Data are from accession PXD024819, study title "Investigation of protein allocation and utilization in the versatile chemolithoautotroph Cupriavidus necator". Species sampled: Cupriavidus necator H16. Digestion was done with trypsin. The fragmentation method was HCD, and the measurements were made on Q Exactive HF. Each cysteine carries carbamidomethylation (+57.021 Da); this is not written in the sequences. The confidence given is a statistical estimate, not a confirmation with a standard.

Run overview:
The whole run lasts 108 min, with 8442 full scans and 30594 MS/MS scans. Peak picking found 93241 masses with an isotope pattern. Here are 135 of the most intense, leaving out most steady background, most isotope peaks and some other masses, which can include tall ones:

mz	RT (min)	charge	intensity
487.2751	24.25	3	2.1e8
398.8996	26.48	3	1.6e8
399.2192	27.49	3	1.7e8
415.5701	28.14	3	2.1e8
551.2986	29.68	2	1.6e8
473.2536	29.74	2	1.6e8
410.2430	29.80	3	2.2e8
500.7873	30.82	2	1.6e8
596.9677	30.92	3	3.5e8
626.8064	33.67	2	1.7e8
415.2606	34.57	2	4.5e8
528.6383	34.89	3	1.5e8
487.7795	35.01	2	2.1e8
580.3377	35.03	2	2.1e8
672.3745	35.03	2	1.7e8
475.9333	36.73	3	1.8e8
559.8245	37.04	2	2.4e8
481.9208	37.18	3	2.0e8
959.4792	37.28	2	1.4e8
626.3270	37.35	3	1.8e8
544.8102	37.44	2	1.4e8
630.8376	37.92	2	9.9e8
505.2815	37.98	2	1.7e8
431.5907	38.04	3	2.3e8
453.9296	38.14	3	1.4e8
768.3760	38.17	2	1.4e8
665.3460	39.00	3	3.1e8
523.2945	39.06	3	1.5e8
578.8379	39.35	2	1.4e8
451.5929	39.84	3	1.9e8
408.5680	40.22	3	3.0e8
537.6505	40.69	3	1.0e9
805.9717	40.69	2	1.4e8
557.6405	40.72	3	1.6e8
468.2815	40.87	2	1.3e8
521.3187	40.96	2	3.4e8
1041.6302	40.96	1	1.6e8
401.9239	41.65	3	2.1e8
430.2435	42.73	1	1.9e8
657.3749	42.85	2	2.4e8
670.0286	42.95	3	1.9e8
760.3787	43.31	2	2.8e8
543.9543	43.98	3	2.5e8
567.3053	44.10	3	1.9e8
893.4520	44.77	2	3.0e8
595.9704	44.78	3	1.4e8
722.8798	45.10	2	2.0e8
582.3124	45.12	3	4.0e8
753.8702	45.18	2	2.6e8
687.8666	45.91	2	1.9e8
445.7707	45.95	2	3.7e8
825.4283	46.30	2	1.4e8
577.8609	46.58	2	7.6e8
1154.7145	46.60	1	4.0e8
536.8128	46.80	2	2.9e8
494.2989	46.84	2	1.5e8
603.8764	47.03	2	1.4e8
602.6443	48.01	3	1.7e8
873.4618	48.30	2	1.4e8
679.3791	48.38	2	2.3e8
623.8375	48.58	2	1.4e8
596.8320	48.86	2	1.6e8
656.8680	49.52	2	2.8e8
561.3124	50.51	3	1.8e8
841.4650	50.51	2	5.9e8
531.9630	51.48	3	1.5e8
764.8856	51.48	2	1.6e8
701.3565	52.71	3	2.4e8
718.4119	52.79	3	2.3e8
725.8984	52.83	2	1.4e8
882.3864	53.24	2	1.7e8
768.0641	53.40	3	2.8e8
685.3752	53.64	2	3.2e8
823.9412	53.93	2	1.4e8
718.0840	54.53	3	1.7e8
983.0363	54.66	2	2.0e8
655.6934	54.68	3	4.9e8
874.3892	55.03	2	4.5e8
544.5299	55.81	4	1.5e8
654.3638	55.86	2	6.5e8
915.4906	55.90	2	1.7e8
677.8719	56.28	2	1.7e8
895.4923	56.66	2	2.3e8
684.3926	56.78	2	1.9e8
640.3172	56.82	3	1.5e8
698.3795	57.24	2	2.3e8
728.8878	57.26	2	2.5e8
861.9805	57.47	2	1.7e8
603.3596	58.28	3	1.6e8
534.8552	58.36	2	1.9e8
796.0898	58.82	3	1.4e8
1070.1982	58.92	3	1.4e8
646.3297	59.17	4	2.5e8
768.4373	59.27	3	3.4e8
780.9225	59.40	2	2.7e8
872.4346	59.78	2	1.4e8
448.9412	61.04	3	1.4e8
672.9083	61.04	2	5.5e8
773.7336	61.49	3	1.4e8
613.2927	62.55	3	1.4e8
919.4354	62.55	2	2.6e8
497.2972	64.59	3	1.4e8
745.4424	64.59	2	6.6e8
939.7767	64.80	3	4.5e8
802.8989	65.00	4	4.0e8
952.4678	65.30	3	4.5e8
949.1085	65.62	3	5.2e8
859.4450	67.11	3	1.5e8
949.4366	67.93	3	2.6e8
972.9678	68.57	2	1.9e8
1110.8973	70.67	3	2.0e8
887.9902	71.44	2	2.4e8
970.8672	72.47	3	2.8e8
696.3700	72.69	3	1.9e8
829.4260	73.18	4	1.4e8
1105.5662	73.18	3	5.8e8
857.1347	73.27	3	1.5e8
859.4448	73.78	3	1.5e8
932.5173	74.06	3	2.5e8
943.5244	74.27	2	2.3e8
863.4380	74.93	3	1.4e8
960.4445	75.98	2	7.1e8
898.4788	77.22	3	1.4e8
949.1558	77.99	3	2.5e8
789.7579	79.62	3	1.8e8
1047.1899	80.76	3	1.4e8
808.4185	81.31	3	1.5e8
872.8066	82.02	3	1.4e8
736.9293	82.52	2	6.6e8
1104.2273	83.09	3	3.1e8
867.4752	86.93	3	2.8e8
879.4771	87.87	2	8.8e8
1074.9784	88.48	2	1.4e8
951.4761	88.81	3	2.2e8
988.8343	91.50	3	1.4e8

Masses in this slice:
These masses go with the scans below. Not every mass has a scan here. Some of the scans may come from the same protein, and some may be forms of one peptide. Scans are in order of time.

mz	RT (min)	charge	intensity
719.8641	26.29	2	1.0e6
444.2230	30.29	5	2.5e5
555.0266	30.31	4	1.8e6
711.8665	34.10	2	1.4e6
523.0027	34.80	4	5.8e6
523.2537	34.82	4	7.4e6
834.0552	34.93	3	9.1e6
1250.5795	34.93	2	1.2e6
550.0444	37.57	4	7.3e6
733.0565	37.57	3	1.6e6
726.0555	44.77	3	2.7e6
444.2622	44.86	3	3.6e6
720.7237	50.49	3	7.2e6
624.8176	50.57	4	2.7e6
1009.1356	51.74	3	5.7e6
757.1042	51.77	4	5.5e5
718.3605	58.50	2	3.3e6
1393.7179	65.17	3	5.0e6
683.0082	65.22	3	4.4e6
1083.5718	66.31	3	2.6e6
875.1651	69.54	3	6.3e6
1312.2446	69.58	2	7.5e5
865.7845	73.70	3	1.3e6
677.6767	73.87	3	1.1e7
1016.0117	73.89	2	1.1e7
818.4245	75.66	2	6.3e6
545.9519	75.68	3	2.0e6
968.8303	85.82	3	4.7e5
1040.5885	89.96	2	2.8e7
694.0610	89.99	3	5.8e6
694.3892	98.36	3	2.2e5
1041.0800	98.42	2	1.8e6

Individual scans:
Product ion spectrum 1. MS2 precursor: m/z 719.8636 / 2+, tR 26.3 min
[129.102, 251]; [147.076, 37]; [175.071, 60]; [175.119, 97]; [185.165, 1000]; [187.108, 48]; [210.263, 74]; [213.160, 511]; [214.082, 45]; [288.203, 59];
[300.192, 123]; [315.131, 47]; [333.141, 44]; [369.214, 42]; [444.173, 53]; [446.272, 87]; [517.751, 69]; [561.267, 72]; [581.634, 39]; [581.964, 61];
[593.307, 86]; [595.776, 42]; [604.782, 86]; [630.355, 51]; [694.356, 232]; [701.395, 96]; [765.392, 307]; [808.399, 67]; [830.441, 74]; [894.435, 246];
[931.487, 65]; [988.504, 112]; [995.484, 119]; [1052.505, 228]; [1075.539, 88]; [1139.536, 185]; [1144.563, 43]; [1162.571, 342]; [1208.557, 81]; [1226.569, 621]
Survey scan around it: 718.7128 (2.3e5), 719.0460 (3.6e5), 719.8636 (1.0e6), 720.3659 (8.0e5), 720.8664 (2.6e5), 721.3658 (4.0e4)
Ion assignments:
147.076	int(SS-CO)
175.071	int(SS)
175.119	y1
185.165	a2
187.108	int(VS)
213.160	b2
288.203	y2
300.192	b3
333.141	int(SSGT)
369.214	b4-H2O
446.272	y4
517.751	y10-H2O²⁺
561.267	y11-H2O²⁺
593.307	y5
604.782	y12-H2O²⁺
630.355	y6-CH4SO
694.356	y6
701.395	y7-CH4SO
765.392	y7
830.441	y8-CH4SO
894.435	y8
931.487	y9-CH4SO
988.504	y10-CH4SO
995.484	y9
1052.505	y10
1075.539	y11-CH4SO
1139.536	y11
1162.571	y12-CH4SO
1208.557	y12-H2O
1226.569	y12
Interpretation: LVSSGTEATM[Oxidation]SALR (99%)
From: Glutamate-1-semialdehyde 2,1-aminomutase (hemL, Q0KDN9)

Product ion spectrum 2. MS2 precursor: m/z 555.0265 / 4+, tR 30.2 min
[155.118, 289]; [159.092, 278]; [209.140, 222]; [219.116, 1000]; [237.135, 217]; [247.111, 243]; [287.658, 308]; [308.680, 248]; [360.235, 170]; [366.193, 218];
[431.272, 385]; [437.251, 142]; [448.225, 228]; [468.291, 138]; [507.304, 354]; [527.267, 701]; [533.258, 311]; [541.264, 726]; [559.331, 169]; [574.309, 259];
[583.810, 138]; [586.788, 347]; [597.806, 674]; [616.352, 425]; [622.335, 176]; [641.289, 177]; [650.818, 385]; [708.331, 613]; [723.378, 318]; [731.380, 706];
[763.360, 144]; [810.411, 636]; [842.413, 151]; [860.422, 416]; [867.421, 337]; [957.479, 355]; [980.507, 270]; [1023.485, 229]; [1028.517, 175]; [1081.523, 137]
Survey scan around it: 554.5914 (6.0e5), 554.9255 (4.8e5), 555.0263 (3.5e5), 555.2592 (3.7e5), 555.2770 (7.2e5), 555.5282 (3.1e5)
Ion assignments:
159.092	W immonium
209.140	a2
237.135	b2
287.658	b5²⁺
308.680	y6²⁺
360.235	y3
366.193	y7²⁺
431.272	y4
437.251	b4
448.225	b8²⁺
541.264	b9²⁺
559.331	y5
574.309	b5
597.806	b10²⁺
616.352	y6
731.380	y7
842.413	y8-H2O
860.422	y8
1023.485	y9
1081.523	b9
Interpretation: HVTVHYTGWLYEN[Deamidated]GQAGRK (99%)
From: Peptidyl-prolyl cis-trans isomerase (H16_A2790, Q0K802)

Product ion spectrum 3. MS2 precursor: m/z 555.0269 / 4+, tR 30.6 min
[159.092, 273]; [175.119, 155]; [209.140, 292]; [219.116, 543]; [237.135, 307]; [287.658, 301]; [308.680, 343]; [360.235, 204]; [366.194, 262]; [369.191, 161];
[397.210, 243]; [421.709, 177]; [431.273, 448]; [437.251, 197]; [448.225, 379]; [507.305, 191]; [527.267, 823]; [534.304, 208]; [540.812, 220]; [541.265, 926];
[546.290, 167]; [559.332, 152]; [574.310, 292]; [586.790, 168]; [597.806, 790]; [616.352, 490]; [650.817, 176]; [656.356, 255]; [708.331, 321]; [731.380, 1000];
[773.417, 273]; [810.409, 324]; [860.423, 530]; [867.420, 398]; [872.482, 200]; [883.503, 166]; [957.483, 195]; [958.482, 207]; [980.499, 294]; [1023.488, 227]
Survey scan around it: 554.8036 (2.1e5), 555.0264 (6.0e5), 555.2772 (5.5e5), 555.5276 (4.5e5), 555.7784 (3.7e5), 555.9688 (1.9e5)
The same precursor as scan 2 and at about the same time. Shared peaks include scan 2's y4, y5, y6, y6²⁺, y7, y7²⁺, y8 and y9.
Ion assignments:
159.092	W immonium
209.140	a2
237.135	b2
287.658	b5²⁺
308.680	y6²⁺
360.235	y3
366.194	y7²⁺
369.191	b6²⁺
421.709	y8-H2O²⁺
431.273	y4
437.251	b4
448.225	b8²⁺
541.265	b9²⁺
559.332	y5
574.310	b5
597.806	b10²⁺
616.352	y6
731.380	y7
860.423	y8
1023.488	y9
Interpretation: HVTVHYTGWLYEN[Deamidated]GQAGRK (99%)
From: Peptidyl-prolyl cis-trans isomerase (H16_A2790, Q0K802)

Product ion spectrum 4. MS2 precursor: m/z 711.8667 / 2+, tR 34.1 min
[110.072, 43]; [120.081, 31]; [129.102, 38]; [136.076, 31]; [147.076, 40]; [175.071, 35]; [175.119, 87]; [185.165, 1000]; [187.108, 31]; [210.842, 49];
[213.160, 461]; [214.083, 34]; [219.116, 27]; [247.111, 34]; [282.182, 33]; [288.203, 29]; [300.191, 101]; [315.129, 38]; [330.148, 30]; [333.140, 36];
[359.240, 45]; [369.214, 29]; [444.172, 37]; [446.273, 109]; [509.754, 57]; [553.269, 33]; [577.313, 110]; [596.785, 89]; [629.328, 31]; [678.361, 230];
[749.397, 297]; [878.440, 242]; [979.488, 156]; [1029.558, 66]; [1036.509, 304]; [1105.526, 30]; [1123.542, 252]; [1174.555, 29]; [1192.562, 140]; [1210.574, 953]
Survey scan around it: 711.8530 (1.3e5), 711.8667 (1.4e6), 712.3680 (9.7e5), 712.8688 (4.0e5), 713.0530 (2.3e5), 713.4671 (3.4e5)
Compared with scan 1, this peptide measures about 15.99 Da lighter. Recurring here: scan 1's b2, b3, y1, y2 and y4. Shifted by that mass: that scan's y5 to 577.313, y6 to 678.361, y7 to 749.397, y8 to 878.440, y9 to 979.488.
Ion assignments:
147.076	int(SS-CO)
175.071	int(SS)
175.119	y1
185.165	a2
187.108	int(VS)
213.160	b2
282.182	b3-H2O
288.203	y2
300.191	b3
333.140	int(SSGT)
359.240	y3
369.214	b4-H2O
446.273	y4
509.754	y10-H2O²⁺
553.269	y11-H2O²⁺
577.313	y5
596.785	y12-H2O²⁺
678.361	y6
749.397	y7
878.440	y8
979.488	y9
1036.509	y10
1105.526	y11-H2O
1123.542	y11
1192.562	y12-H2O
1210.574	y12
Interpretation: LVSSGTEATMSALR (99%)
From: Glutamate-1-semialdehyde 2,1-aminomutase (hemL, Q0KDN9)

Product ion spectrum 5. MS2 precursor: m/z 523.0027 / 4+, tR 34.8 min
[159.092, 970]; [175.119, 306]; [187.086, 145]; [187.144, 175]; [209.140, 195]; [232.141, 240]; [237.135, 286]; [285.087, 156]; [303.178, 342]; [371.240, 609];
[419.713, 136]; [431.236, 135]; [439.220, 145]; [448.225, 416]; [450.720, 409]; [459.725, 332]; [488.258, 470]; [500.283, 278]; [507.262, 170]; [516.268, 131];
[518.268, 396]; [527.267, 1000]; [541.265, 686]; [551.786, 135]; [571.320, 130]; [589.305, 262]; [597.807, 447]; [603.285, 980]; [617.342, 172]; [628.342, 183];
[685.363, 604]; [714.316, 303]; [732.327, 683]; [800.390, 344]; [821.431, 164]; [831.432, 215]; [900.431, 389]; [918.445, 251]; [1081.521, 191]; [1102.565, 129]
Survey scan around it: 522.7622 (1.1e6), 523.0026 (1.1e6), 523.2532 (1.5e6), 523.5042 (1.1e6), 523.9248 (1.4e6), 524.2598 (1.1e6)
Against scan 2, this peptide measures about 128.10 Da lighter. The peaks in common include that scan's b2, b8²⁺, b9, b9²⁺ and b10²⁺. Shifted by that mass: scan 2's y3 to 232.141 (y2 here), y4 to 303.178 (y3 here), y5 to 431.236 (y4 here), y6 to 488.258 (y5 here), y7 to 603.285 (y6 here).
Ion assignments:
159.092	W immonium
175.119	y1
209.140	a2
232.141	y2
237.135	b2
303.178	y3
419.713	b7²⁺
431.236	y4
439.220	b8-H2O²⁺
448.225	b8²⁺
488.258	y5
541.265	b9²⁺
597.807	b10²⁺
603.285	y6
714.316	y7-H2O
732.327	y7
1081.521	b9
Interpretation: HVTVHYTGWLYEN[Deamidated]GQAGR (90%)
From: Peptidyl-prolyl cis-trans isomerase (H16_A2790, Q0K802)

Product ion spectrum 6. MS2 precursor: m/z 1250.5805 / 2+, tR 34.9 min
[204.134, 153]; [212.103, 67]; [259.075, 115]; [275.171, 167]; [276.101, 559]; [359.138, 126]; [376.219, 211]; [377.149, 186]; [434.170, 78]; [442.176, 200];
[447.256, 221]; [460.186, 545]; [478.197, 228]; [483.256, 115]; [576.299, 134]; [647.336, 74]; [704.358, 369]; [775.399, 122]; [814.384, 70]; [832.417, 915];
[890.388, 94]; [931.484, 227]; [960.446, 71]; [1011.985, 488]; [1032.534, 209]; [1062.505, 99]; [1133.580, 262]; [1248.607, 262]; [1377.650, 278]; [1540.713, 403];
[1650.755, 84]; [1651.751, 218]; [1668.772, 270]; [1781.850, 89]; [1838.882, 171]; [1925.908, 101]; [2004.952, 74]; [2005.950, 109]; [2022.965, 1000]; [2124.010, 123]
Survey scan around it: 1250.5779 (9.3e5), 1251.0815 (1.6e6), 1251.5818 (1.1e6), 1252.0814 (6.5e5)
Ion assignments:
204.134	y2
212.103	b2-CH4SO
259.075	b2-NH3
275.171	y3
276.101	b2
359.138	b3-H2O
376.219	y4
377.149	b3
447.256	y5
460.186	b4-H2O
478.197	b4
483.256	int(PSGLQ)
576.299	y6
647.336	y7
704.358	y8
775.399	y9
814.384	b8-H2O
832.417	y10
931.484	y11
960.446	b9
1011.985	y21²⁺
1032.534	y12
1062.505	y22²⁺
1133.580	y13
1248.607	y14
1377.650	y15
1540.713	y16
1651.751	y17-NH3
1781.850	y18
1838.882	y19
1925.908	y20
2004.952	y21-H2O
2005.950	y21-NH3
2022.965	y21
2124.010	y22
Interpretation: M[Oxidation]QTTPSGLQYEDTTVGAGAEATAGK (99%)
From: Peptidyl-prolyl cis-trans isomerase (H16_A2790, Q0K802)

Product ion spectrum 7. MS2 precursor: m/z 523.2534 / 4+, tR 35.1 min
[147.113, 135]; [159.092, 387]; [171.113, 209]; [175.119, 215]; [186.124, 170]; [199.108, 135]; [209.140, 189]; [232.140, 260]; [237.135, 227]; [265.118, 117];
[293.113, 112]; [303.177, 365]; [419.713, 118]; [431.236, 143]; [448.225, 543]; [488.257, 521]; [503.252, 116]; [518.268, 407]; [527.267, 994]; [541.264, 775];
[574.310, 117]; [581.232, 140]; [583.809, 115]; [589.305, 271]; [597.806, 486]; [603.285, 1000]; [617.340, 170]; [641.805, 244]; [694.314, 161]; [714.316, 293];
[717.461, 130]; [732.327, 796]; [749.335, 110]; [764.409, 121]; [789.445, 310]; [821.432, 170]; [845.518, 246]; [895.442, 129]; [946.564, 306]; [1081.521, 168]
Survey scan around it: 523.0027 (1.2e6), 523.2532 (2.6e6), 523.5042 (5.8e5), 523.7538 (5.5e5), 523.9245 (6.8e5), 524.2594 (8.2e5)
Ion assignments:
159.092	W immonium
175.119	y1
209.140	a2
232.140	y2
237.135	b2
265.118	int(YT)
293.113	int(YE)
303.177	y3
419.713	b7²⁺
431.236	y4
448.225	b8²⁺
488.257	y5
541.264	b9²⁺
574.310	b5
597.806	b10²⁺
603.285	y6
714.316	y7-H2O
732.327	y7
749.335	y13-H2O²⁺
895.442	b8
1081.521	b9
Interpretation: HVTVHYTGWLYEN[Deamidated]GQAGR as its M+1 isotope (90%)
From: Peptidyl-prolyl cis-trans isomerase (H16_A2790, Q0K802)

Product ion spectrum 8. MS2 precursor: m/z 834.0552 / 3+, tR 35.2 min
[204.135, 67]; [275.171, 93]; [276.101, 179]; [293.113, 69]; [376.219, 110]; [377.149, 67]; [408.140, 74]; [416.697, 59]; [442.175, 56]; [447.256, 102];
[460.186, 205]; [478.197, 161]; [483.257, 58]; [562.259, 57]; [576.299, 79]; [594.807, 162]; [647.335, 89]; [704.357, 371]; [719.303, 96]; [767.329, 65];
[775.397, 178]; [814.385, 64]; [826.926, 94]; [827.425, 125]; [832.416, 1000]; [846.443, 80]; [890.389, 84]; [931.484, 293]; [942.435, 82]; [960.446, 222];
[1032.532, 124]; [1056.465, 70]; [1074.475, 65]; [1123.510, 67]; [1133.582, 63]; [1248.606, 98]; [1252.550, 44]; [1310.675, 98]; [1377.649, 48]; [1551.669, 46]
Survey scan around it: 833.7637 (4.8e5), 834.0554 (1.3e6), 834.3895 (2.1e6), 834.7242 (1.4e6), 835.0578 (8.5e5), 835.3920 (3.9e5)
Same neutral mass as scan 6, at another charge and at about the same time. The peaks in common include that scan's y8, y9, y10, y11, y12, y13, y14 and y15.
Ion assignments:
204.135	y2
275.171	y3
276.101	b2
293.113	int(YE)
376.219	y4
377.149	b3
408.140	int(YED)
447.256	y5
460.186	b4-H2O
478.197	b4
483.257	int(PSGLQ)
576.299	y6
647.335	y7
704.357	y8
719.303	b7
775.397	y9
832.416	y10
931.484	y11
942.435	b9-H2O
960.446	b9
1032.532	y12
1123.510	b10
1133.582	y13
1248.606	y14
1252.550	b11
1377.649	y15
1551.669	b14-H2O
Interpretation: M[Oxidation]QTTPSGLQYEDTTVGAGAEATAGK (99%)
From: Peptidyl-prolyl cis-trans isomerase (H16_A2790, Q0K802)

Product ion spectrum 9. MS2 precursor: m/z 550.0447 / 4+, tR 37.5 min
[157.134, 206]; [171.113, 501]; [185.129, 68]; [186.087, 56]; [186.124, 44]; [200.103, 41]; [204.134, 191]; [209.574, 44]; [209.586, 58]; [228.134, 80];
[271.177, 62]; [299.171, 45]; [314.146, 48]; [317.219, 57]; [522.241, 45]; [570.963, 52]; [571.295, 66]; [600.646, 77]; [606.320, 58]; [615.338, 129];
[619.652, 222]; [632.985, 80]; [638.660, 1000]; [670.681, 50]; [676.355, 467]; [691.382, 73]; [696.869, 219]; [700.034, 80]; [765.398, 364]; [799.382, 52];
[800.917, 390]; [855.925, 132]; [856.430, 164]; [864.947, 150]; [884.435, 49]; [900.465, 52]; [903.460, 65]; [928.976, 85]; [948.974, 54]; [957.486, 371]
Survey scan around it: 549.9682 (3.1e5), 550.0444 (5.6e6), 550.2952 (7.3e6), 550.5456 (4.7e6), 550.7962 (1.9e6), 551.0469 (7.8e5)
Ion assignments:
157.134	int(AL-CO)
171.113	b2
185.129	int(AL)
186.087	int(GGA)
186.124	y2-H2O
200.103	int(AQ)
204.134	y2
228.134	int(LGG)
299.171	int(ALGG)
314.146	int(GGAQ)
317.219	y3
600.646	y16³⁺
615.338	y11²⁺
619.652	y17³⁺
638.660	y18³⁺
676.355	y19³⁺
691.382	y6
696.869	y12²⁺
700.034	y20³⁺
765.398	y13²⁺
800.917	y14²⁺
856.430	y15-NH3²⁺
864.947	y15²⁺
900.465	y16²⁺
903.460	y8
928.976	y17²⁺
948.974	y18-NH3²⁺
957.486	y18²⁺
Interpretation: VALGGAQAHYGIRPDLTCLGK (99%)
From: Glutamate-1-semialdehyde 2,1-aminomutase (hemL, Q0KDN9)

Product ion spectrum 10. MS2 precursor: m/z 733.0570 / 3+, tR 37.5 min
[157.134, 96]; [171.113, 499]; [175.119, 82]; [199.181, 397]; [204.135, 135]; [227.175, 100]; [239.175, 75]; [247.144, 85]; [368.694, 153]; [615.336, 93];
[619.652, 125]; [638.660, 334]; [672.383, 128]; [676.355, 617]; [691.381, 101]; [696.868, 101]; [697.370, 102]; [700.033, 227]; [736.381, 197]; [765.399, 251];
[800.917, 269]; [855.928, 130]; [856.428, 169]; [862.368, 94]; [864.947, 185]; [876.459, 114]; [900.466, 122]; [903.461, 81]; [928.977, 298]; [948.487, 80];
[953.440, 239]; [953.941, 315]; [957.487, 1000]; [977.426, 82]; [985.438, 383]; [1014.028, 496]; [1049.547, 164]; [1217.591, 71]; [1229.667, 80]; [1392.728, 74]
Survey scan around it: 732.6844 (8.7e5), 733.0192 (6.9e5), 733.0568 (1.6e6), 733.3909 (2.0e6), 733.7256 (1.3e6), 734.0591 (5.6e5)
Same neutral mass as scan 9, at another charge and at about the same time. The peaks in common include scan 9's y14²⁺, y15²⁺, y16²⁺, y17²⁺, y18²⁺, y18³⁺, y19³⁺ and y20³⁺.
Ion assignments:
171.113	b2
204.135	y2
615.336	y11²⁺
638.660	y18³⁺
676.355	y19³⁺
691.381	y6
696.868	y12²⁺
697.370	y12²⁺+i
700.033	y20³⁺
765.399	y13²⁺
800.917	y14²⁺
856.428	y15-NH3²⁺
864.947	y15²⁺
900.466	y16²⁺
903.461	y8
928.977	y17²⁺
948.487	y18-H2O²⁺
957.487	y18²⁺
1014.028	y19²⁺
1049.547	y20²⁺
1229.667	y11
1392.728	y12
Interpretation: VALGGAQAHYGIRPDLTCLGK (99%)
From: Glutamate-1-semialdehyde 2,1-aminomutase (hemL, Q0KDN9)

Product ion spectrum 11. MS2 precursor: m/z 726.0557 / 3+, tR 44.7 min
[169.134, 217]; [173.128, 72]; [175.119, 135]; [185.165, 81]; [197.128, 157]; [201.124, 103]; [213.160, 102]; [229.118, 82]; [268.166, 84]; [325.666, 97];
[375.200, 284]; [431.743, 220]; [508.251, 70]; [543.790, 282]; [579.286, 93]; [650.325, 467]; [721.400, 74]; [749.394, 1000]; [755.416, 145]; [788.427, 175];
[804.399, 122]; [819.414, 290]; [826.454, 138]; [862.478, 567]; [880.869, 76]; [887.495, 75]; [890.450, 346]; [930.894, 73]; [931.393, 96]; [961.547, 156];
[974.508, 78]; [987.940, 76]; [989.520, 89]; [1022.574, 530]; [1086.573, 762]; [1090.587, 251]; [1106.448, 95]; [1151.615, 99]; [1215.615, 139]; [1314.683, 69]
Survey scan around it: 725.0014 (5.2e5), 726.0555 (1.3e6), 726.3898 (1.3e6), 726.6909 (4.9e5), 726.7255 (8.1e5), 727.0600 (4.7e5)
Ion assignments:
169.134	int(PV-CO)
175.119	y1
185.165	int(VI-CO)
197.128	int(PV)
201.124	int(VE-CO)
213.160	int(VI)
229.118	int(VE)
268.166	int(PVA)
325.666	b7²⁺
375.200	b8²⁺
431.743	b9²⁺
508.251	b5
543.790	y10²⁺
579.286	b6
650.325	b7
721.400	a8
749.394	b8
755.416	y14-NH3²⁺
819.414	y7
826.454	y8-CH4SO
862.478	b9
890.450	y8
961.547	b10
989.520	y9
1022.574	y10-CH4SO
1086.573	y10
1090.587	b11
1151.615	y11-CH4SO
1215.615	y11
1314.683	y12
Interpretation: HAGEIAAVIVEPVAGNM[Oxidation]NLVR (99%)
From: Glutamate-1-semialdehyde 2,1-aminomutase (hemL, Q0KDN9)

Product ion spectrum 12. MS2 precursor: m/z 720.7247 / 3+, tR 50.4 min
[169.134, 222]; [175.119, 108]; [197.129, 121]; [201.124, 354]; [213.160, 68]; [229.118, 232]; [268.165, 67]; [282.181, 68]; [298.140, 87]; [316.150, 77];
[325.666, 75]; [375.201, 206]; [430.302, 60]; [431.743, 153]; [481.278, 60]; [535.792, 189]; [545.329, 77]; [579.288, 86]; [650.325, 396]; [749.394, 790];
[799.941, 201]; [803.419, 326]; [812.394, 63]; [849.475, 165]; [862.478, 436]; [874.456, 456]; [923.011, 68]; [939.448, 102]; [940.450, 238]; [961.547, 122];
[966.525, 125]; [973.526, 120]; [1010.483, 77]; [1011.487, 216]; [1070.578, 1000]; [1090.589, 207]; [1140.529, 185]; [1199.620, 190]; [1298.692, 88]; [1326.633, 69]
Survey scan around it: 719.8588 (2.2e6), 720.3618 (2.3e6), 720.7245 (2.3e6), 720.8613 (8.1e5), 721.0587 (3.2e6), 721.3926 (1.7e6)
Against scan 11, the neutral mass is about 15.99 Da lighter. Shared peaks include scan 11's b7²⁺, b8, b8²⁺, b9, b9²⁺, b10, b11 and y1. Shifted by that mass, divided by the ion's charge: scan 11's y7 to 803.419, y8 to 874.456, y9 to 973.526, y10 to 1070.578, y10²⁺ to 535.792.
Ion assignments:
169.134	int(PV-CO)
175.119	y1
197.129	int(PV)
201.124	int(VE-CO)
213.160	int(VI)
229.118	int(VE)
268.165	int(PVA)
325.666	b7²⁺
375.201	b8²⁺
431.743	b9²⁺
481.278	b10²⁺
535.792	y10²⁺
579.288	b6
650.325	b7
749.394	b8
803.419	y7
862.478	b9
874.456	y8
961.547	b10
973.526	y9
1070.578	y10
1090.589	b11
1199.620	y11
1298.692	y12
Interpretation: HAGEIAAVIVEPVAGNMNLVR (99%)
From: Glutamate-1-semialdehyde 2,1-aminomutase (hemL, Q0KDN9)

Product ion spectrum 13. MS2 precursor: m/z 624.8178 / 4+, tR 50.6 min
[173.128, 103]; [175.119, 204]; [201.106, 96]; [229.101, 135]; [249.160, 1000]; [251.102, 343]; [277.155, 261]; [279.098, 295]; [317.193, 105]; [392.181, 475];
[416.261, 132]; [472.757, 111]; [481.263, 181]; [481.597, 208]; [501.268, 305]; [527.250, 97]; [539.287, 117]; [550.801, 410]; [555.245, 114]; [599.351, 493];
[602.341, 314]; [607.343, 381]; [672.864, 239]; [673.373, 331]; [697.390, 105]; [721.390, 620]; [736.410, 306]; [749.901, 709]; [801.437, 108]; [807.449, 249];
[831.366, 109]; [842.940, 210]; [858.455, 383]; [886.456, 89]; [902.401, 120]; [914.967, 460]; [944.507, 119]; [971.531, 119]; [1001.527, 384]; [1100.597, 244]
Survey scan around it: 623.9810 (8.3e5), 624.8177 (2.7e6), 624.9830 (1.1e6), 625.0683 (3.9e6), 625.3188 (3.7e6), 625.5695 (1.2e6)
Ion assignments:
175.119	y1
201.106	int(PM-CO)
229.101	int(PM)
249.160	a2
251.102	int(DY-CO)
277.155	b2
279.098	int(DY)
392.181	b3
472.757	y8²⁺
481.263	y13³⁺
481.597	y13³⁺+i
501.268	y9²⁺
527.250	a4
550.801	y10²⁺
555.245	b4
599.351	y5
607.343	y11²⁺
672.864	y12²⁺
721.390	y13²⁺
736.410	y6
749.901	y14²⁺
807.449	y7
842.940	y15²⁺
886.456	y16²⁺
914.967	y17²⁺
944.507	y8
1001.527	y9
1100.597	y10
Interpretation: YIDYIGSWGPMIVGHAHPEVVR (99%)
From: Glutamate-1-semialdehyde 2,1-aminomutase (hemL, Q0KDN9)

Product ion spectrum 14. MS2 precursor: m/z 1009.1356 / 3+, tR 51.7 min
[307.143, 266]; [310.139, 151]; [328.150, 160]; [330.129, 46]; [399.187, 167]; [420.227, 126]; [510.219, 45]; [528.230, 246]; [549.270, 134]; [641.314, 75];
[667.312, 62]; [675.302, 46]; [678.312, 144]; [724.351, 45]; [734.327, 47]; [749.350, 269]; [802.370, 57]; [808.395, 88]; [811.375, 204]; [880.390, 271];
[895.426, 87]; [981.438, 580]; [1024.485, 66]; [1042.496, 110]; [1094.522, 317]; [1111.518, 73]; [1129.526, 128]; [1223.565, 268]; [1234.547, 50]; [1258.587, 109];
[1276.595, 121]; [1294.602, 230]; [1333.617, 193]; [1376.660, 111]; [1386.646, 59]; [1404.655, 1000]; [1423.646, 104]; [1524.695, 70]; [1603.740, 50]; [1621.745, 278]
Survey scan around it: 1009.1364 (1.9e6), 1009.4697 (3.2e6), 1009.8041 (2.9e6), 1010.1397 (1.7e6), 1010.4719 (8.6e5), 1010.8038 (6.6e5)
Ion assignments:
307.143	y2
310.139	int(PTE-H2O)
328.150	int(PTE)
330.129	int(EAE)
399.187	int(APTE)
420.227	y3
528.230	int(PTEAE)
549.270	y4
641.314	int(PTEAEI)
667.312	b13²⁺
678.312	y5
749.350	y6
802.370	y14-H2O²⁺
808.395	b8
811.375	y14²⁺
880.390	y7
895.426	b9
981.438	y8
1024.485	b10-H2O
1042.496	b10
1094.522	y9
1111.518	b11-H2O
1129.526	b11
1223.565	y10
1258.587	b12-H2O
1276.595	b12
1294.602	y11
1333.617	b13
1376.660	a14
1386.646	b14-H2O
1404.655	b14
1423.646	y12
1524.695	y13
1603.740	y14-H2O
1621.745	y14
Interpretation: AVQETAAHSFSFGAPTEAEITMAEEICK (99%)
From: Glutamate-1-semialdehyde 2,1-aminomutase (hemL, Q0KDN9)

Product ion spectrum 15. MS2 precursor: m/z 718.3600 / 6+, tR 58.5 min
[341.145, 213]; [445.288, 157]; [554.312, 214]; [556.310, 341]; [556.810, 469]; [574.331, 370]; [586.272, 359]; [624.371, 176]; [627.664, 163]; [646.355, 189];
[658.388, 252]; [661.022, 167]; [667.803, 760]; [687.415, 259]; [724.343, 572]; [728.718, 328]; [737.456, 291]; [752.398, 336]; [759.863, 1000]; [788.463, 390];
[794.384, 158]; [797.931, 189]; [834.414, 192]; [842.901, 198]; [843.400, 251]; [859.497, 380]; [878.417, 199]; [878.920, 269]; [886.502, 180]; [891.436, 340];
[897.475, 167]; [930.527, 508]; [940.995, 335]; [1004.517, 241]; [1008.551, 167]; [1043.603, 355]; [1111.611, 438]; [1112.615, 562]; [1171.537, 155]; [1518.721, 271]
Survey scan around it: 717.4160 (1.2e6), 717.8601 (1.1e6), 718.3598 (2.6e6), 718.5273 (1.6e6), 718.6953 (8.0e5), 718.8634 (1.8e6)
Ion assignments:
445.288	y4
574.331	y5
586.272	b10²⁺
627.664	y18³⁺
667.803	b11²⁺
687.415	y6
724.343	b12²⁺
728.718	y21³⁺
752.398	y22³⁺
759.863	b13²⁺
788.463	y7
797.931	y15²⁺
842.901	b15-H2O²⁺
843.400	b15-H2O²⁺+i
859.497	y8
878.417	b16-H2O²⁺
878.920	b16-H2O²⁺+i
897.475	y17²⁺
940.995	y18²⁺
1171.537	b10
1518.721	b13
Interpretation: FFHAM[Oxidation]LDHGVYLAPSAFEAGFVSAQHDDAILAATLEAARK as its M+1 isotope (90%)
From: Glutamate-1-semialdehyde 2,1-aminomutase (hemL, Q0KDN9)

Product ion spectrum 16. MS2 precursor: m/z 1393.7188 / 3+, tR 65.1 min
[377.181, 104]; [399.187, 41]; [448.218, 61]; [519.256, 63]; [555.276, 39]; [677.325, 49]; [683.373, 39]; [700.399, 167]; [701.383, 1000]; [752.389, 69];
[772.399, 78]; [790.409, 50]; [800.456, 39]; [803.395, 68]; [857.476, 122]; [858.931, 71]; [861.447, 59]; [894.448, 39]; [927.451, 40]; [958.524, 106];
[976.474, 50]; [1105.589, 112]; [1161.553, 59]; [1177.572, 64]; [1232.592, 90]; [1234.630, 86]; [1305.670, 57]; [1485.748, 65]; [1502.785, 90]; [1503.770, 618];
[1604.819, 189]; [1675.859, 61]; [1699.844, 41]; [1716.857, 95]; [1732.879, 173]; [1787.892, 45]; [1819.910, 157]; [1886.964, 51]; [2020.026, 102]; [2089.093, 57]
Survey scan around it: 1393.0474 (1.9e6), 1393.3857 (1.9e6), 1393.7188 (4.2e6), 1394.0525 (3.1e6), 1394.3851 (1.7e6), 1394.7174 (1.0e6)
Ion assignments: -
Interpretation: unidentified

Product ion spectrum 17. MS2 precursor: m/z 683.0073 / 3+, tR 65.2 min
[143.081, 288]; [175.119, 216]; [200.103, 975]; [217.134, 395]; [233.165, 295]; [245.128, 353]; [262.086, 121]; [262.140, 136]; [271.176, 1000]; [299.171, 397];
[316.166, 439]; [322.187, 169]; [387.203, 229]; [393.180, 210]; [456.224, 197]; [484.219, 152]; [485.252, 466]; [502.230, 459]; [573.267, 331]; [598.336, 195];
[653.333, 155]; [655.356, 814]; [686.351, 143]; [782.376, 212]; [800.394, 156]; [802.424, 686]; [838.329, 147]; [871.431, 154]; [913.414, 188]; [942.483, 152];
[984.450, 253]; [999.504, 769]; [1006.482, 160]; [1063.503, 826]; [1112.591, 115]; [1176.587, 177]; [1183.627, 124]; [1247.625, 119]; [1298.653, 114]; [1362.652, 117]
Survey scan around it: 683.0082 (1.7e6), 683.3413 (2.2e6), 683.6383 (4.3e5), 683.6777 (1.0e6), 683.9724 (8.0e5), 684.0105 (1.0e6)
Ion assignments:
143.081	b2
175.119	y1
200.103	b3
217.134	int(PF-CO)
245.128	int(PF)
262.086	int(GGM[Oxidation])
271.176	a4
299.171	b4
316.166	int(PFA)
322.187	y2
387.203	int(PFAA)
485.252	y3
502.230	int(PFAAD)
573.267	int(PFAADA)
598.336	y4
655.356	y5
782.376	b9-H2O
800.394	b9
802.424	y6
871.431	b10
942.483	y8-CH4SO
999.504	y9-CH4SO
1006.482	y8
1063.503	y9
1112.591	y10-CH4SO
1176.587	y10
1183.627	y11-CH4SO
1247.625	y11
1298.653	y12-CH4SO
1362.652	y12
Interpretation: AAGVPFAADAIGGM[Oxidation]FGIYFR (99%)
From: Glutamate-1-semialdehyde 2,1-aminomutase (hemL, Q0KDN9)

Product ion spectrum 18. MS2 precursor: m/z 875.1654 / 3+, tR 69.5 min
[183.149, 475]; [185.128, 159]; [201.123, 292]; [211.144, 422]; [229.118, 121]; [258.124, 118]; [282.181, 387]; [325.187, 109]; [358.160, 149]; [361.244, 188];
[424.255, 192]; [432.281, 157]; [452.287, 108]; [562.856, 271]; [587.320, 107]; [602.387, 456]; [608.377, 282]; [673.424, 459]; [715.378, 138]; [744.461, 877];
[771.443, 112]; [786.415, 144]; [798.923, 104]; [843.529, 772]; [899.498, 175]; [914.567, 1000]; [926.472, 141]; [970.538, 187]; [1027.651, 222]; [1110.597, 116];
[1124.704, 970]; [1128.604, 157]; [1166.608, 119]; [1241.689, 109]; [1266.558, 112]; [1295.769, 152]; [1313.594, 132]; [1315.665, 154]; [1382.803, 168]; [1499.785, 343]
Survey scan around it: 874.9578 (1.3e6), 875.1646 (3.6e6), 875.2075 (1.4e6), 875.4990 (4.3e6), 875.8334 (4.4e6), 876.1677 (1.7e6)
Ion assignments:
183.149	int(PL-CO)
185.128	b2
201.123	int(LS)
211.144	int(PL)
282.181	b3
325.187	int(NPL)
361.244	y3
424.255	int(PLGGV)
432.281	y4
452.287	b5
562.856	y12²⁺
587.320	int(PLGGVY)
602.387	y6
608.377	b7
673.424	y7
744.461	y8
771.443	b8
843.529	y9
899.498	b9
914.567	y10
970.538	b10
1027.651	y11
1110.597	b12-H2O
1124.704	y12
1128.604	b12
1241.689	b13
1295.769	y14
1382.803	y15
1499.785	b16
Interpretation: LAPLGGVYQAGTLSGNPLAVAAGLATLK (99%)
From: Glutamate-1-semialdehyde 2,1-aminomutase (hemL, Q0KDN9)

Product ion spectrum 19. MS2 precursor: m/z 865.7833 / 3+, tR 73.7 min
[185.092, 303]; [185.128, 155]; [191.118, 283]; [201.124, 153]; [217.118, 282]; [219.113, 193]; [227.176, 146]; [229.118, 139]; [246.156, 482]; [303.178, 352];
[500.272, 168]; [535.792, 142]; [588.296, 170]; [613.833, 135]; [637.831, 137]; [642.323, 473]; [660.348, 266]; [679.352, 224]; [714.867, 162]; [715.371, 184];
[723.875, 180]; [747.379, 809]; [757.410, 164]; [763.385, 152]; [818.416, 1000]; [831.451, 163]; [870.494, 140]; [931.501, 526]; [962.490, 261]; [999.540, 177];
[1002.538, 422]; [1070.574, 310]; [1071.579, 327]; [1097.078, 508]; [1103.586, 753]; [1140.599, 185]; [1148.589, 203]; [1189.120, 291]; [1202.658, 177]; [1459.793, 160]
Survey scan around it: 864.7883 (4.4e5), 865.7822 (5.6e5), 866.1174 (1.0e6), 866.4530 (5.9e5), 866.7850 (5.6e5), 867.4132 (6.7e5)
Ion assignments:
185.092	int(PS)
185.128	int(AL)
191.118	a2
201.124	int(SL)
219.113	b2
229.118	int(LD)
246.156	y2
660.348	y5
747.379	y6
818.416	y7
931.501	y8
1002.538	y9
1097.078	y21²⁺
1103.586	y10
1140.599	y22²⁺
1189.120	y23²⁺
1202.658	y11
1459.793	y14
Interpretation: FAPSPTGPLHMGSLVTALASWLDAR (99%)
From: Glutamyl-Q tRNA(Asp) synthetase (gltX2, Q0K876)

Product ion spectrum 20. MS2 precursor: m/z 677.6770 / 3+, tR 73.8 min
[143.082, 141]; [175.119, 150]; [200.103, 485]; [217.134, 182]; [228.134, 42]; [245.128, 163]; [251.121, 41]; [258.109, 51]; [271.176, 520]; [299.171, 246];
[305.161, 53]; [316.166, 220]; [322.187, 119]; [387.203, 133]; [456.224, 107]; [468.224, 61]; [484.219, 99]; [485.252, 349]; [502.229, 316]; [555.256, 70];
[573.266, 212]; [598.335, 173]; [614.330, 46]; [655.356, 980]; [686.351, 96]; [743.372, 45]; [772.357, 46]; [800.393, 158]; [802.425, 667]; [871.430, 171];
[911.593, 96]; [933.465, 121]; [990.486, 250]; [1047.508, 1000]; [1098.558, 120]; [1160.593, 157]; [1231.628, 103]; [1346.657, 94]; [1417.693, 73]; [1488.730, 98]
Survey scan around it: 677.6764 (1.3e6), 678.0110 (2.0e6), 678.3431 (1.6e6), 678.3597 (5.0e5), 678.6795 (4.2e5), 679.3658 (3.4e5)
Against scan 17, this peptide measures about 15.99 Da lighter. Shared peaks include that scan's b9, b10, y1, y2, y3, y4, y5 and y6. Shifted by that mass: scan 17's y8 to 990.486, y9 to 1047.508, y10 to 1160.593, y11 to 1231.628, y12 to 1346.657.
Ion assignments:
143.082	b2
175.119	y1
200.103	b3
217.134	int(PF-CO)
228.134	int(AGV)
245.128	int(PF)
258.109	int(AAD)
271.176	a4
299.171	b4
305.161	y2-NH3
316.166	int(PFA)
322.187	y2
387.203	int(PFAA)
468.224	y3-NH3
485.252	y3
502.229	int(PFAAD)
573.266	int(PFAADA)
598.335	y4
614.330	b7
655.356	y5
800.393	b9
802.425	y6
871.430	b10
933.465	y7
990.486	y8
1047.508	y9
1098.558	b13
1160.593	y10
1231.628	y11
1346.657	y12
1417.693	y13
1488.730	y14
Interpretation: AAGVPFAADAIGGMFGIYFR (99%)
From: Glutamate-1-semialdehyde 2,1-aminomutase (hemL, Q0KDN9)

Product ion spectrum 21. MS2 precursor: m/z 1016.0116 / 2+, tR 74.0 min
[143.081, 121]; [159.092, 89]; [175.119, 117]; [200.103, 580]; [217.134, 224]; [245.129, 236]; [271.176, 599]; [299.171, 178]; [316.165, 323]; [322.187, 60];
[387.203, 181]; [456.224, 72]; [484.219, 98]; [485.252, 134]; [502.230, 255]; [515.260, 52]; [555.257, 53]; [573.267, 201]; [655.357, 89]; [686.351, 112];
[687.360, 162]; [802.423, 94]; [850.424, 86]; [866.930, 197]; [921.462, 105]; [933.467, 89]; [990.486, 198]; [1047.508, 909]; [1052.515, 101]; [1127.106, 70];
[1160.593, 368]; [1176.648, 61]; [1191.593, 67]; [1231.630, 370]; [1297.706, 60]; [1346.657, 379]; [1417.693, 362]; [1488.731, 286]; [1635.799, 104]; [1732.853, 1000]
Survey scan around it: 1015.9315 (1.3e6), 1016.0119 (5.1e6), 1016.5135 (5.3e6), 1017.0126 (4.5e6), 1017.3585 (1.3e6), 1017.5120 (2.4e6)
The same neutral mass as scan 20, in a different charge state and at about the same time. The peaks in common include scan 20's y7, y8, y9, y10, y11, y12, y13 and y14.
Ion assignments:
143.081	b2
175.119	y1
200.103	b3
217.134	int(PF-CO)
245.129	int(PF)
271.176	a4
299.171	b4
316.165	int(PFA)
322.187	y2
387.203	int(PFAA)
485.252	y3
502.230	int(PFAAD)
573.267	int(PFAADA)
655.357	y5
802.423	y6
866.930	y16²⁺
933.467	y7
990.486	y8
1047.508	y9
1160.593	y10
1231.630	y11
1346.657	y12
1417.693	y13
1488.731	y14
1635.799	y15
1732.853	y16
Interpretation: AAGVPFAADAIGGMFGIYFR (99%)
From: Glutamate-1-semialdehyde 2,1-aminomutase (hemL, Q0KDN9)

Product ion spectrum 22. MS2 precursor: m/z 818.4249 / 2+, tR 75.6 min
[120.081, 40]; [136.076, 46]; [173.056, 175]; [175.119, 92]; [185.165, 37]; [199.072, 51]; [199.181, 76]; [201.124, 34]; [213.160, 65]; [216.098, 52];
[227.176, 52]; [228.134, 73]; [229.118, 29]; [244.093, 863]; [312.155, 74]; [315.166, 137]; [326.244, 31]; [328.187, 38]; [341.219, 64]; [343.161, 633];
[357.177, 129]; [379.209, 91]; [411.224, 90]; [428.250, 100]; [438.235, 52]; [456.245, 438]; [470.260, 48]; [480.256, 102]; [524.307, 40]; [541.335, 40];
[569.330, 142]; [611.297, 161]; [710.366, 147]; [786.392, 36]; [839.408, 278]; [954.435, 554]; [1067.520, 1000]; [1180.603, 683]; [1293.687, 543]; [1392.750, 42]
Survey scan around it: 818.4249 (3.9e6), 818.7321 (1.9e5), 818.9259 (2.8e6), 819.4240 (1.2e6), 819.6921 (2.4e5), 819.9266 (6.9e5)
Ion assignments:
120.081	F immonium
173.056	b2
175.119	y1
185.165	int(VL-CO)
199.181	int(LI-CO)
201.124	int(LD-CO)
213.160	int(VL)
216.098	a3
227.176	int(LI)
228.134	int(GAV)
229.118	int(LD)
244.093	b3
315.166	a4
326.244	int(VLI)
341.219	int(GAVL)
343.161	b4
379.209	y3
428.250	a5
438.235	b5-H2O
456.245	b5
480.256	y4
541.335	a6
569.330	b6
611.297	y5
710.366	y6
839.408	y7
954.435	y8
1067.520	y9
1180.603	y10
1293.687	y11
1392.750	y12
Interpretation: DGAVLILDEVMTGFR (99%)
From: Glutamate-1-semialdehyde 2,1-aminomutase (hemL, Q0KDN9)

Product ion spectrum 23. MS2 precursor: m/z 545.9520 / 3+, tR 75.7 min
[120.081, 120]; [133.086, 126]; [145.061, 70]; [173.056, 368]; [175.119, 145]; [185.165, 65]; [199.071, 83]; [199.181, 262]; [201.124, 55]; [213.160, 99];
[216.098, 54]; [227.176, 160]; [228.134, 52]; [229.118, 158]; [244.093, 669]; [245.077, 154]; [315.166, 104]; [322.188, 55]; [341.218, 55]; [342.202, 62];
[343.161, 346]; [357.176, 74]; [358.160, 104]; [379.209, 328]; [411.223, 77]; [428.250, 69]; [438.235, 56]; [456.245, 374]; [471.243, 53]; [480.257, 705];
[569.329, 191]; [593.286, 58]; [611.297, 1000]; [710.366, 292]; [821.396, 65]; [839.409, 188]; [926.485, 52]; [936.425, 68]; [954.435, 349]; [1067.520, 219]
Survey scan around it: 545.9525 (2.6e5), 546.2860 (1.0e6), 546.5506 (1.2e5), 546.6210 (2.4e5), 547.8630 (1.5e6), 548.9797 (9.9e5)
Same neutral mass as scan 22, in a different charge state and at about the same time. Shared peaks include that scan's y1, y3, y4, y5, y6, y7, y8 and y9.
Ion assignments:
120.081	F immonium
145.061	a2
173.056	b2
175.119	y1
185.165	int(VL-CO)
199.181	int(LI-CO)
201.124	int(LD-CO)
213.160	int(VL)
216.098	a3
227.176	int(LI)
228.134	int(GAV)
229.118	int(LD)
244.093	b3
245.077	int(DE)
315.166	a4
322.188	y2
341.218	int(GAVL)
342.202	int(ILD)
343.161	b4
358.160	int(LDE)
379.209	y3
428.250	a5
438.235	b5-H2O
456.245	b5
471.243	int(ILDE)
480.257	y4
569.329	b6
593.286	y5-H2O
611.297	y5
710.366	y6
821.396	y7-H2O
839.409	y7
926.485	b9
936.425	y8-H2O
954.435	y8
1067.520	y9
Interpretation: DGAVLILDEVMTGFR (99%)
From: Glutamate-1-semialdehyde 2,1-aminomutase (hemL, Q0KDN9)

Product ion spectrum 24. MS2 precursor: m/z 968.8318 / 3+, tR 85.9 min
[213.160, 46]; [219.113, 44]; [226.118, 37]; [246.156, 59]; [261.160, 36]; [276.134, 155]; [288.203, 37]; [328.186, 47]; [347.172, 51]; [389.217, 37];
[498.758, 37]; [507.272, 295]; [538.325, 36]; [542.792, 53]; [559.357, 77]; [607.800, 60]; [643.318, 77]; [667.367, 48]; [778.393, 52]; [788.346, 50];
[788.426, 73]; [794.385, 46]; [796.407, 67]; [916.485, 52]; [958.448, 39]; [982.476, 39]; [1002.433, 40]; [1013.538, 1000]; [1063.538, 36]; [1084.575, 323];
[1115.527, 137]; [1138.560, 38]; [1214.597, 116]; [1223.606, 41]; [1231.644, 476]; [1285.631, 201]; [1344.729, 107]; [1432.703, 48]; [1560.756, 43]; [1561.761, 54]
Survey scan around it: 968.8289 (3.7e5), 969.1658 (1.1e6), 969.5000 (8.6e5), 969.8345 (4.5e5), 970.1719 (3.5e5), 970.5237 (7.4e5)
Ion assignments:
213.160	b2
219.113	int(AF)
226.118	int(PQ)
246.156	y2
261.160	int(IF)
276.134	int(FQ)
328.186	b3
347.172	int(AFQ)
389.217	int(FQI)
498.758	y9-NH3²⁺
507.272	y9²⁺
538.325	b5
542.792	y10²⁺
559.357	y5
667.367	b6
778.393	b7-H2O
788.426	y7
796.407	b7
916.485	y8
1013.538	y9
1084.575	y10
1115.527	b10
1214.597	b11
1231.644	y11
1285.631	b12
1344.729	y12
1432.703	b13
1560.756	b14
1561.761	b14+i
Interpretation: VIDPIEEGFDVAFQIFAPQNDSLIAR (99%)
From: LysR family transcriptional regulator (H16_B1936, Q0JZV6)

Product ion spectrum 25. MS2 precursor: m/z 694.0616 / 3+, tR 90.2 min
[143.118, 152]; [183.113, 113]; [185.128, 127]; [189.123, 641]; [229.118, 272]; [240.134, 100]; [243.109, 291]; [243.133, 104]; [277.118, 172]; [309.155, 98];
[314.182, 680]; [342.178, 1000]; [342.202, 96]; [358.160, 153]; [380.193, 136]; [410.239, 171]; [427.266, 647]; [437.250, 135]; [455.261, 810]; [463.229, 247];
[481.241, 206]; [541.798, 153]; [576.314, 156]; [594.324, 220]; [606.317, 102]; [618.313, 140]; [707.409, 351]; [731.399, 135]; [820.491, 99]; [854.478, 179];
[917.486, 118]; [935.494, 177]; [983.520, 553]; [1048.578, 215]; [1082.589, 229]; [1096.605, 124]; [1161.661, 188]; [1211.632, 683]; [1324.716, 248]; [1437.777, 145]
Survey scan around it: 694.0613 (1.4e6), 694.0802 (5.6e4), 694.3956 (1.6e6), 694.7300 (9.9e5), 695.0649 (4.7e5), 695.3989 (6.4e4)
Ion assignments:
189.123	y2
243.109	b4
309.155	int(PPN)
314.182	a5
342.178	b5
342.202	int(VEL)
358.160	int(EVE)
380.193	int(PPNA)
427.266	a6
437.250	b6-H2O
455.261	b6
481.241	int(PPNAT)
594.324	int(PPNATL)
917.486	b11-H2O
935.494	b11
1048.578	b12
1161.661	b13
1437.777	b15
Interpretation: GAGGVIPPNATLLFEVELLAV (90%)
From: Peptidyl-prolyl cis-trans isomerase (H16_A2790, Q0K802)

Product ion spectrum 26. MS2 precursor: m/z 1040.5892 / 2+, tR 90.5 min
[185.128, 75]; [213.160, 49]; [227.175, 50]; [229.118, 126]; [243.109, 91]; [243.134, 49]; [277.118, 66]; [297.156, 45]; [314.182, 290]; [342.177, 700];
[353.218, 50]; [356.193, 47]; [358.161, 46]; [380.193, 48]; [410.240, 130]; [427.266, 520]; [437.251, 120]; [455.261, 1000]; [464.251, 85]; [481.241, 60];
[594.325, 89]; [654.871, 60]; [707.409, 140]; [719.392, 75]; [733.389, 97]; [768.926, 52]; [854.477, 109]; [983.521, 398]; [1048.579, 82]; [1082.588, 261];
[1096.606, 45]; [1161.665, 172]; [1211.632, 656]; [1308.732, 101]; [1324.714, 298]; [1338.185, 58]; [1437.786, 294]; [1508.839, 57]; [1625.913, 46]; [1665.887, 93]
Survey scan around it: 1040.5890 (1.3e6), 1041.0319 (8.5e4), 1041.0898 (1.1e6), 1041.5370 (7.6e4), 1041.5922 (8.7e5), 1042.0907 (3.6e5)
The same neutral mass as scan 25, in a different charge state and at about the same time. Recurring here: scan 25's b4, b5, b6, b12, b13 and b15.
Ion assignments:
243.109	b4
314.182	a5
342.177	b5
358.161	int(EVE)
380.193	int(PPNA)
427.266	a6
437.251	b6-H2O
455.261	b6
481.241	int(PPNAT)
594.325	int(PPNATL)
1048.579	b12
1161.665	b13
1308.732	b14
1437.786	b15
1625.913	y15
1665.887	b17
Interpretation: GAGGVIPPNATLLFEVELLAV (90%)
From: Peptidyl-prolyl cis-trans isomerase (H16_A2790, Q0K802)

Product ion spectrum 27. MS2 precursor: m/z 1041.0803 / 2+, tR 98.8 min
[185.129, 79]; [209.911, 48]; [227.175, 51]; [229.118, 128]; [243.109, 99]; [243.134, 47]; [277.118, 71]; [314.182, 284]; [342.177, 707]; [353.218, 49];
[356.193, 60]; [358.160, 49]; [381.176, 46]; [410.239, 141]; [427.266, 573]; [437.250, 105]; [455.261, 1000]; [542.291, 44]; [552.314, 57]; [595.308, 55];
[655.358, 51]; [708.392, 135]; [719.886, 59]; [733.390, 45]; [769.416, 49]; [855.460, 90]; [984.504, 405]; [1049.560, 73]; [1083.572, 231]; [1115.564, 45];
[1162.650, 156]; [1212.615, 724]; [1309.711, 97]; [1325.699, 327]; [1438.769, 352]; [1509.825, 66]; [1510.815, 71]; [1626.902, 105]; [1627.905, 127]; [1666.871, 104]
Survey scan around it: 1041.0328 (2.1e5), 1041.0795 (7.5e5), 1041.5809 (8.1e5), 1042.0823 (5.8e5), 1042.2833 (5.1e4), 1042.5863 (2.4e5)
Against scan 26, this peptide measures about 0.98 Da heavier. The peaks in common include scan 26's b4, b5 and b6. Moved by the same mass: that scan's b12 to 1049.560, b13 to 1162.650, b14 to 1309.711, b15 to 1438.769, b17 to 1666.871.
Ion assignments:
185.129	int(LA)
227.175	int(LL)
229.118	int(EV)
243.109	b4
243.134	int(EL)
277.118	int(FE)
314.182	a5
342.177	b5
358.160	int(EVE)
381.176	int(PPN[Deamidated]A)
427.266	a6
437.250	b6-H2O
455.261	b6
552.314	b7
595.308	int(PPN[Deamidated]ATL)
1049.560	b12
1162.650	b13
1309.711	b14
1438.769	b15
1626.902	y15
1627.905	y15+i
1666.871	b17
Interpretation: GAGGVIPPN[Deamidated]ATLLFEVELLAV (85%)
From: Peptidyl-prolyl cis-trans isomerase (H16_A2790, Q0K802)

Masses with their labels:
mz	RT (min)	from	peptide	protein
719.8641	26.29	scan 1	LVSSGTEATM[Oxidation]SALR	hemL
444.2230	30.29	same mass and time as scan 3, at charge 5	HVTVHYTGWLYEN[Deamidated]GQAGRK	Peptidyl-prolyl cis-trans isomerase (Q0K802)
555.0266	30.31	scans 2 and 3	HVTVHYTGWLYEN[Deamidated]GQAGRK	Peptidyl-prolyl cis-trans isomerase (Q0K802)
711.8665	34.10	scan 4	LVSSGTEATMSALR	hemL
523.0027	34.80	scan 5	HVTVHYTGWLYEN[Deamidated]GQAGR	Peptidyl-prolyl cis-trans isomerase (Q0K802)
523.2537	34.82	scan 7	HVTVHYTGWLYEN[Deamidated]GQAGR as its M+1 isotope	Peptidyl-prolyl cis-trans isomerase (Q0K802)
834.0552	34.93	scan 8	M[Oxidation]QTTPSGLQYEDTTVGAGAEATAGK	Peptidyl-prolyl cis-trans isomerase (Q0K802)
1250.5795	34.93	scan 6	M[Oxidation]QTTPSGLQYEDTTVGAGAEATAGK	Peptidyl-prolyl cis-trans isomerase (Q0K802)
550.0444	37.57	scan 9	VALGGAQAHYGIRPDLTCLGK	hemL
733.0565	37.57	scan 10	VALGGAQAHYGIRPDLTCLGK	hemL
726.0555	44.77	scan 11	HAGEIAAVIVEPVAGNM[Oxidation]NLVR	hemL
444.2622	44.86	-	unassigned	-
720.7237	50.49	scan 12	HAGEIAAVIVEPVAGNMNLVR	hemL
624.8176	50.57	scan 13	YIDYIGSWGPMIVGHAHPEVVR	hemL
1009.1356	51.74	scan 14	AVQETAAHSFSFGAPTEAEITMAEEICK	hemL
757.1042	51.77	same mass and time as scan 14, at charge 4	AVQETAAHSFSFGAPTEAEITMAEEICK	hemL
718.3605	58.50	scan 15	FFHAM[Oxidation]LDHGVYLAPSAFEAGFVSAQHDDAILAATLEAARK as its M+1 isotope	hemL
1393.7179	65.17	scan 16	unassigned	-
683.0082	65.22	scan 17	AAGVPFAADAIGGM[Oxidation]FGIYFR	hemL
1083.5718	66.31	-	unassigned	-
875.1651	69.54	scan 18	LAPLGGVYQAGTLSGNPLAVAAGLATLK	hemL
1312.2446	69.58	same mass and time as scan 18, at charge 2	LAPLGGVYQAGTLSGNPLAVAAGLATLK	hemL
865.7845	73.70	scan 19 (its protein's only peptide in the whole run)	FAPSPTGPLHMGSLVTALASWLDAR	gltX2 (rests on one peptide)
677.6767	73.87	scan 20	AAGVPFAADAIGGMFGIYFR	hemL
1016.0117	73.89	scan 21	AAGVPFAADAIGGMFGIYFR	hemL
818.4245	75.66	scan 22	DGAVLILDEVMTGFR	hemL
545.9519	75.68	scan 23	DGAVLILDEVMTGFR	hemL
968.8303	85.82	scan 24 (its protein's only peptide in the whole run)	VIDPIEEGFDVAFQIFAPQNDSLIAR	LysR family transcriptional regulator (Q0JZV6) (rests on one peptide)
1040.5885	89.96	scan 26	GAGGVIPPNATLLFEVELLAV	Peptidyl-prolyl cis-trans isomerase (Q0K802)
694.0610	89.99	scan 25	GAGGVIPPNATLLFEVELLAV	Peptidyl-prolyl cis-trans isomerase (Q0K802)
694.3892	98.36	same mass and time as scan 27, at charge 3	GAGGVIPPN[Deamidated]ATLLFEVELLAV	Peptidyl-prolyl cis-trans isomerase (Q0K802)
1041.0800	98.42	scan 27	GAGGVIPPN[Deamidated]ATLLFEVELLAV	Peptidyl-prolyl cis-trans isomerase (Q0K802)

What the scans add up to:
- Scans 1, 4, 9, 10, 11, 12, 13, 14, 15, 17, 18, 20, 21, 22 and 23: 9 peptides of Glutamate-1-semialdehyde 2,1-aminomutase (hemL, Q0KDN9). These scans cover residues 52-101, 111-124, 199-219, 235-270, 291-318, 346-365 and 386-425 of its 430 residues.
- Scans 2, 3, 5, 6, 7, 8, 25, 26 and 27: 4 peptides of Peptidyl-prolyl cis-trans isomerase (H16_A2790, Q0K802). These scans cover residues 1-44 and 95-115 of its 115 residues.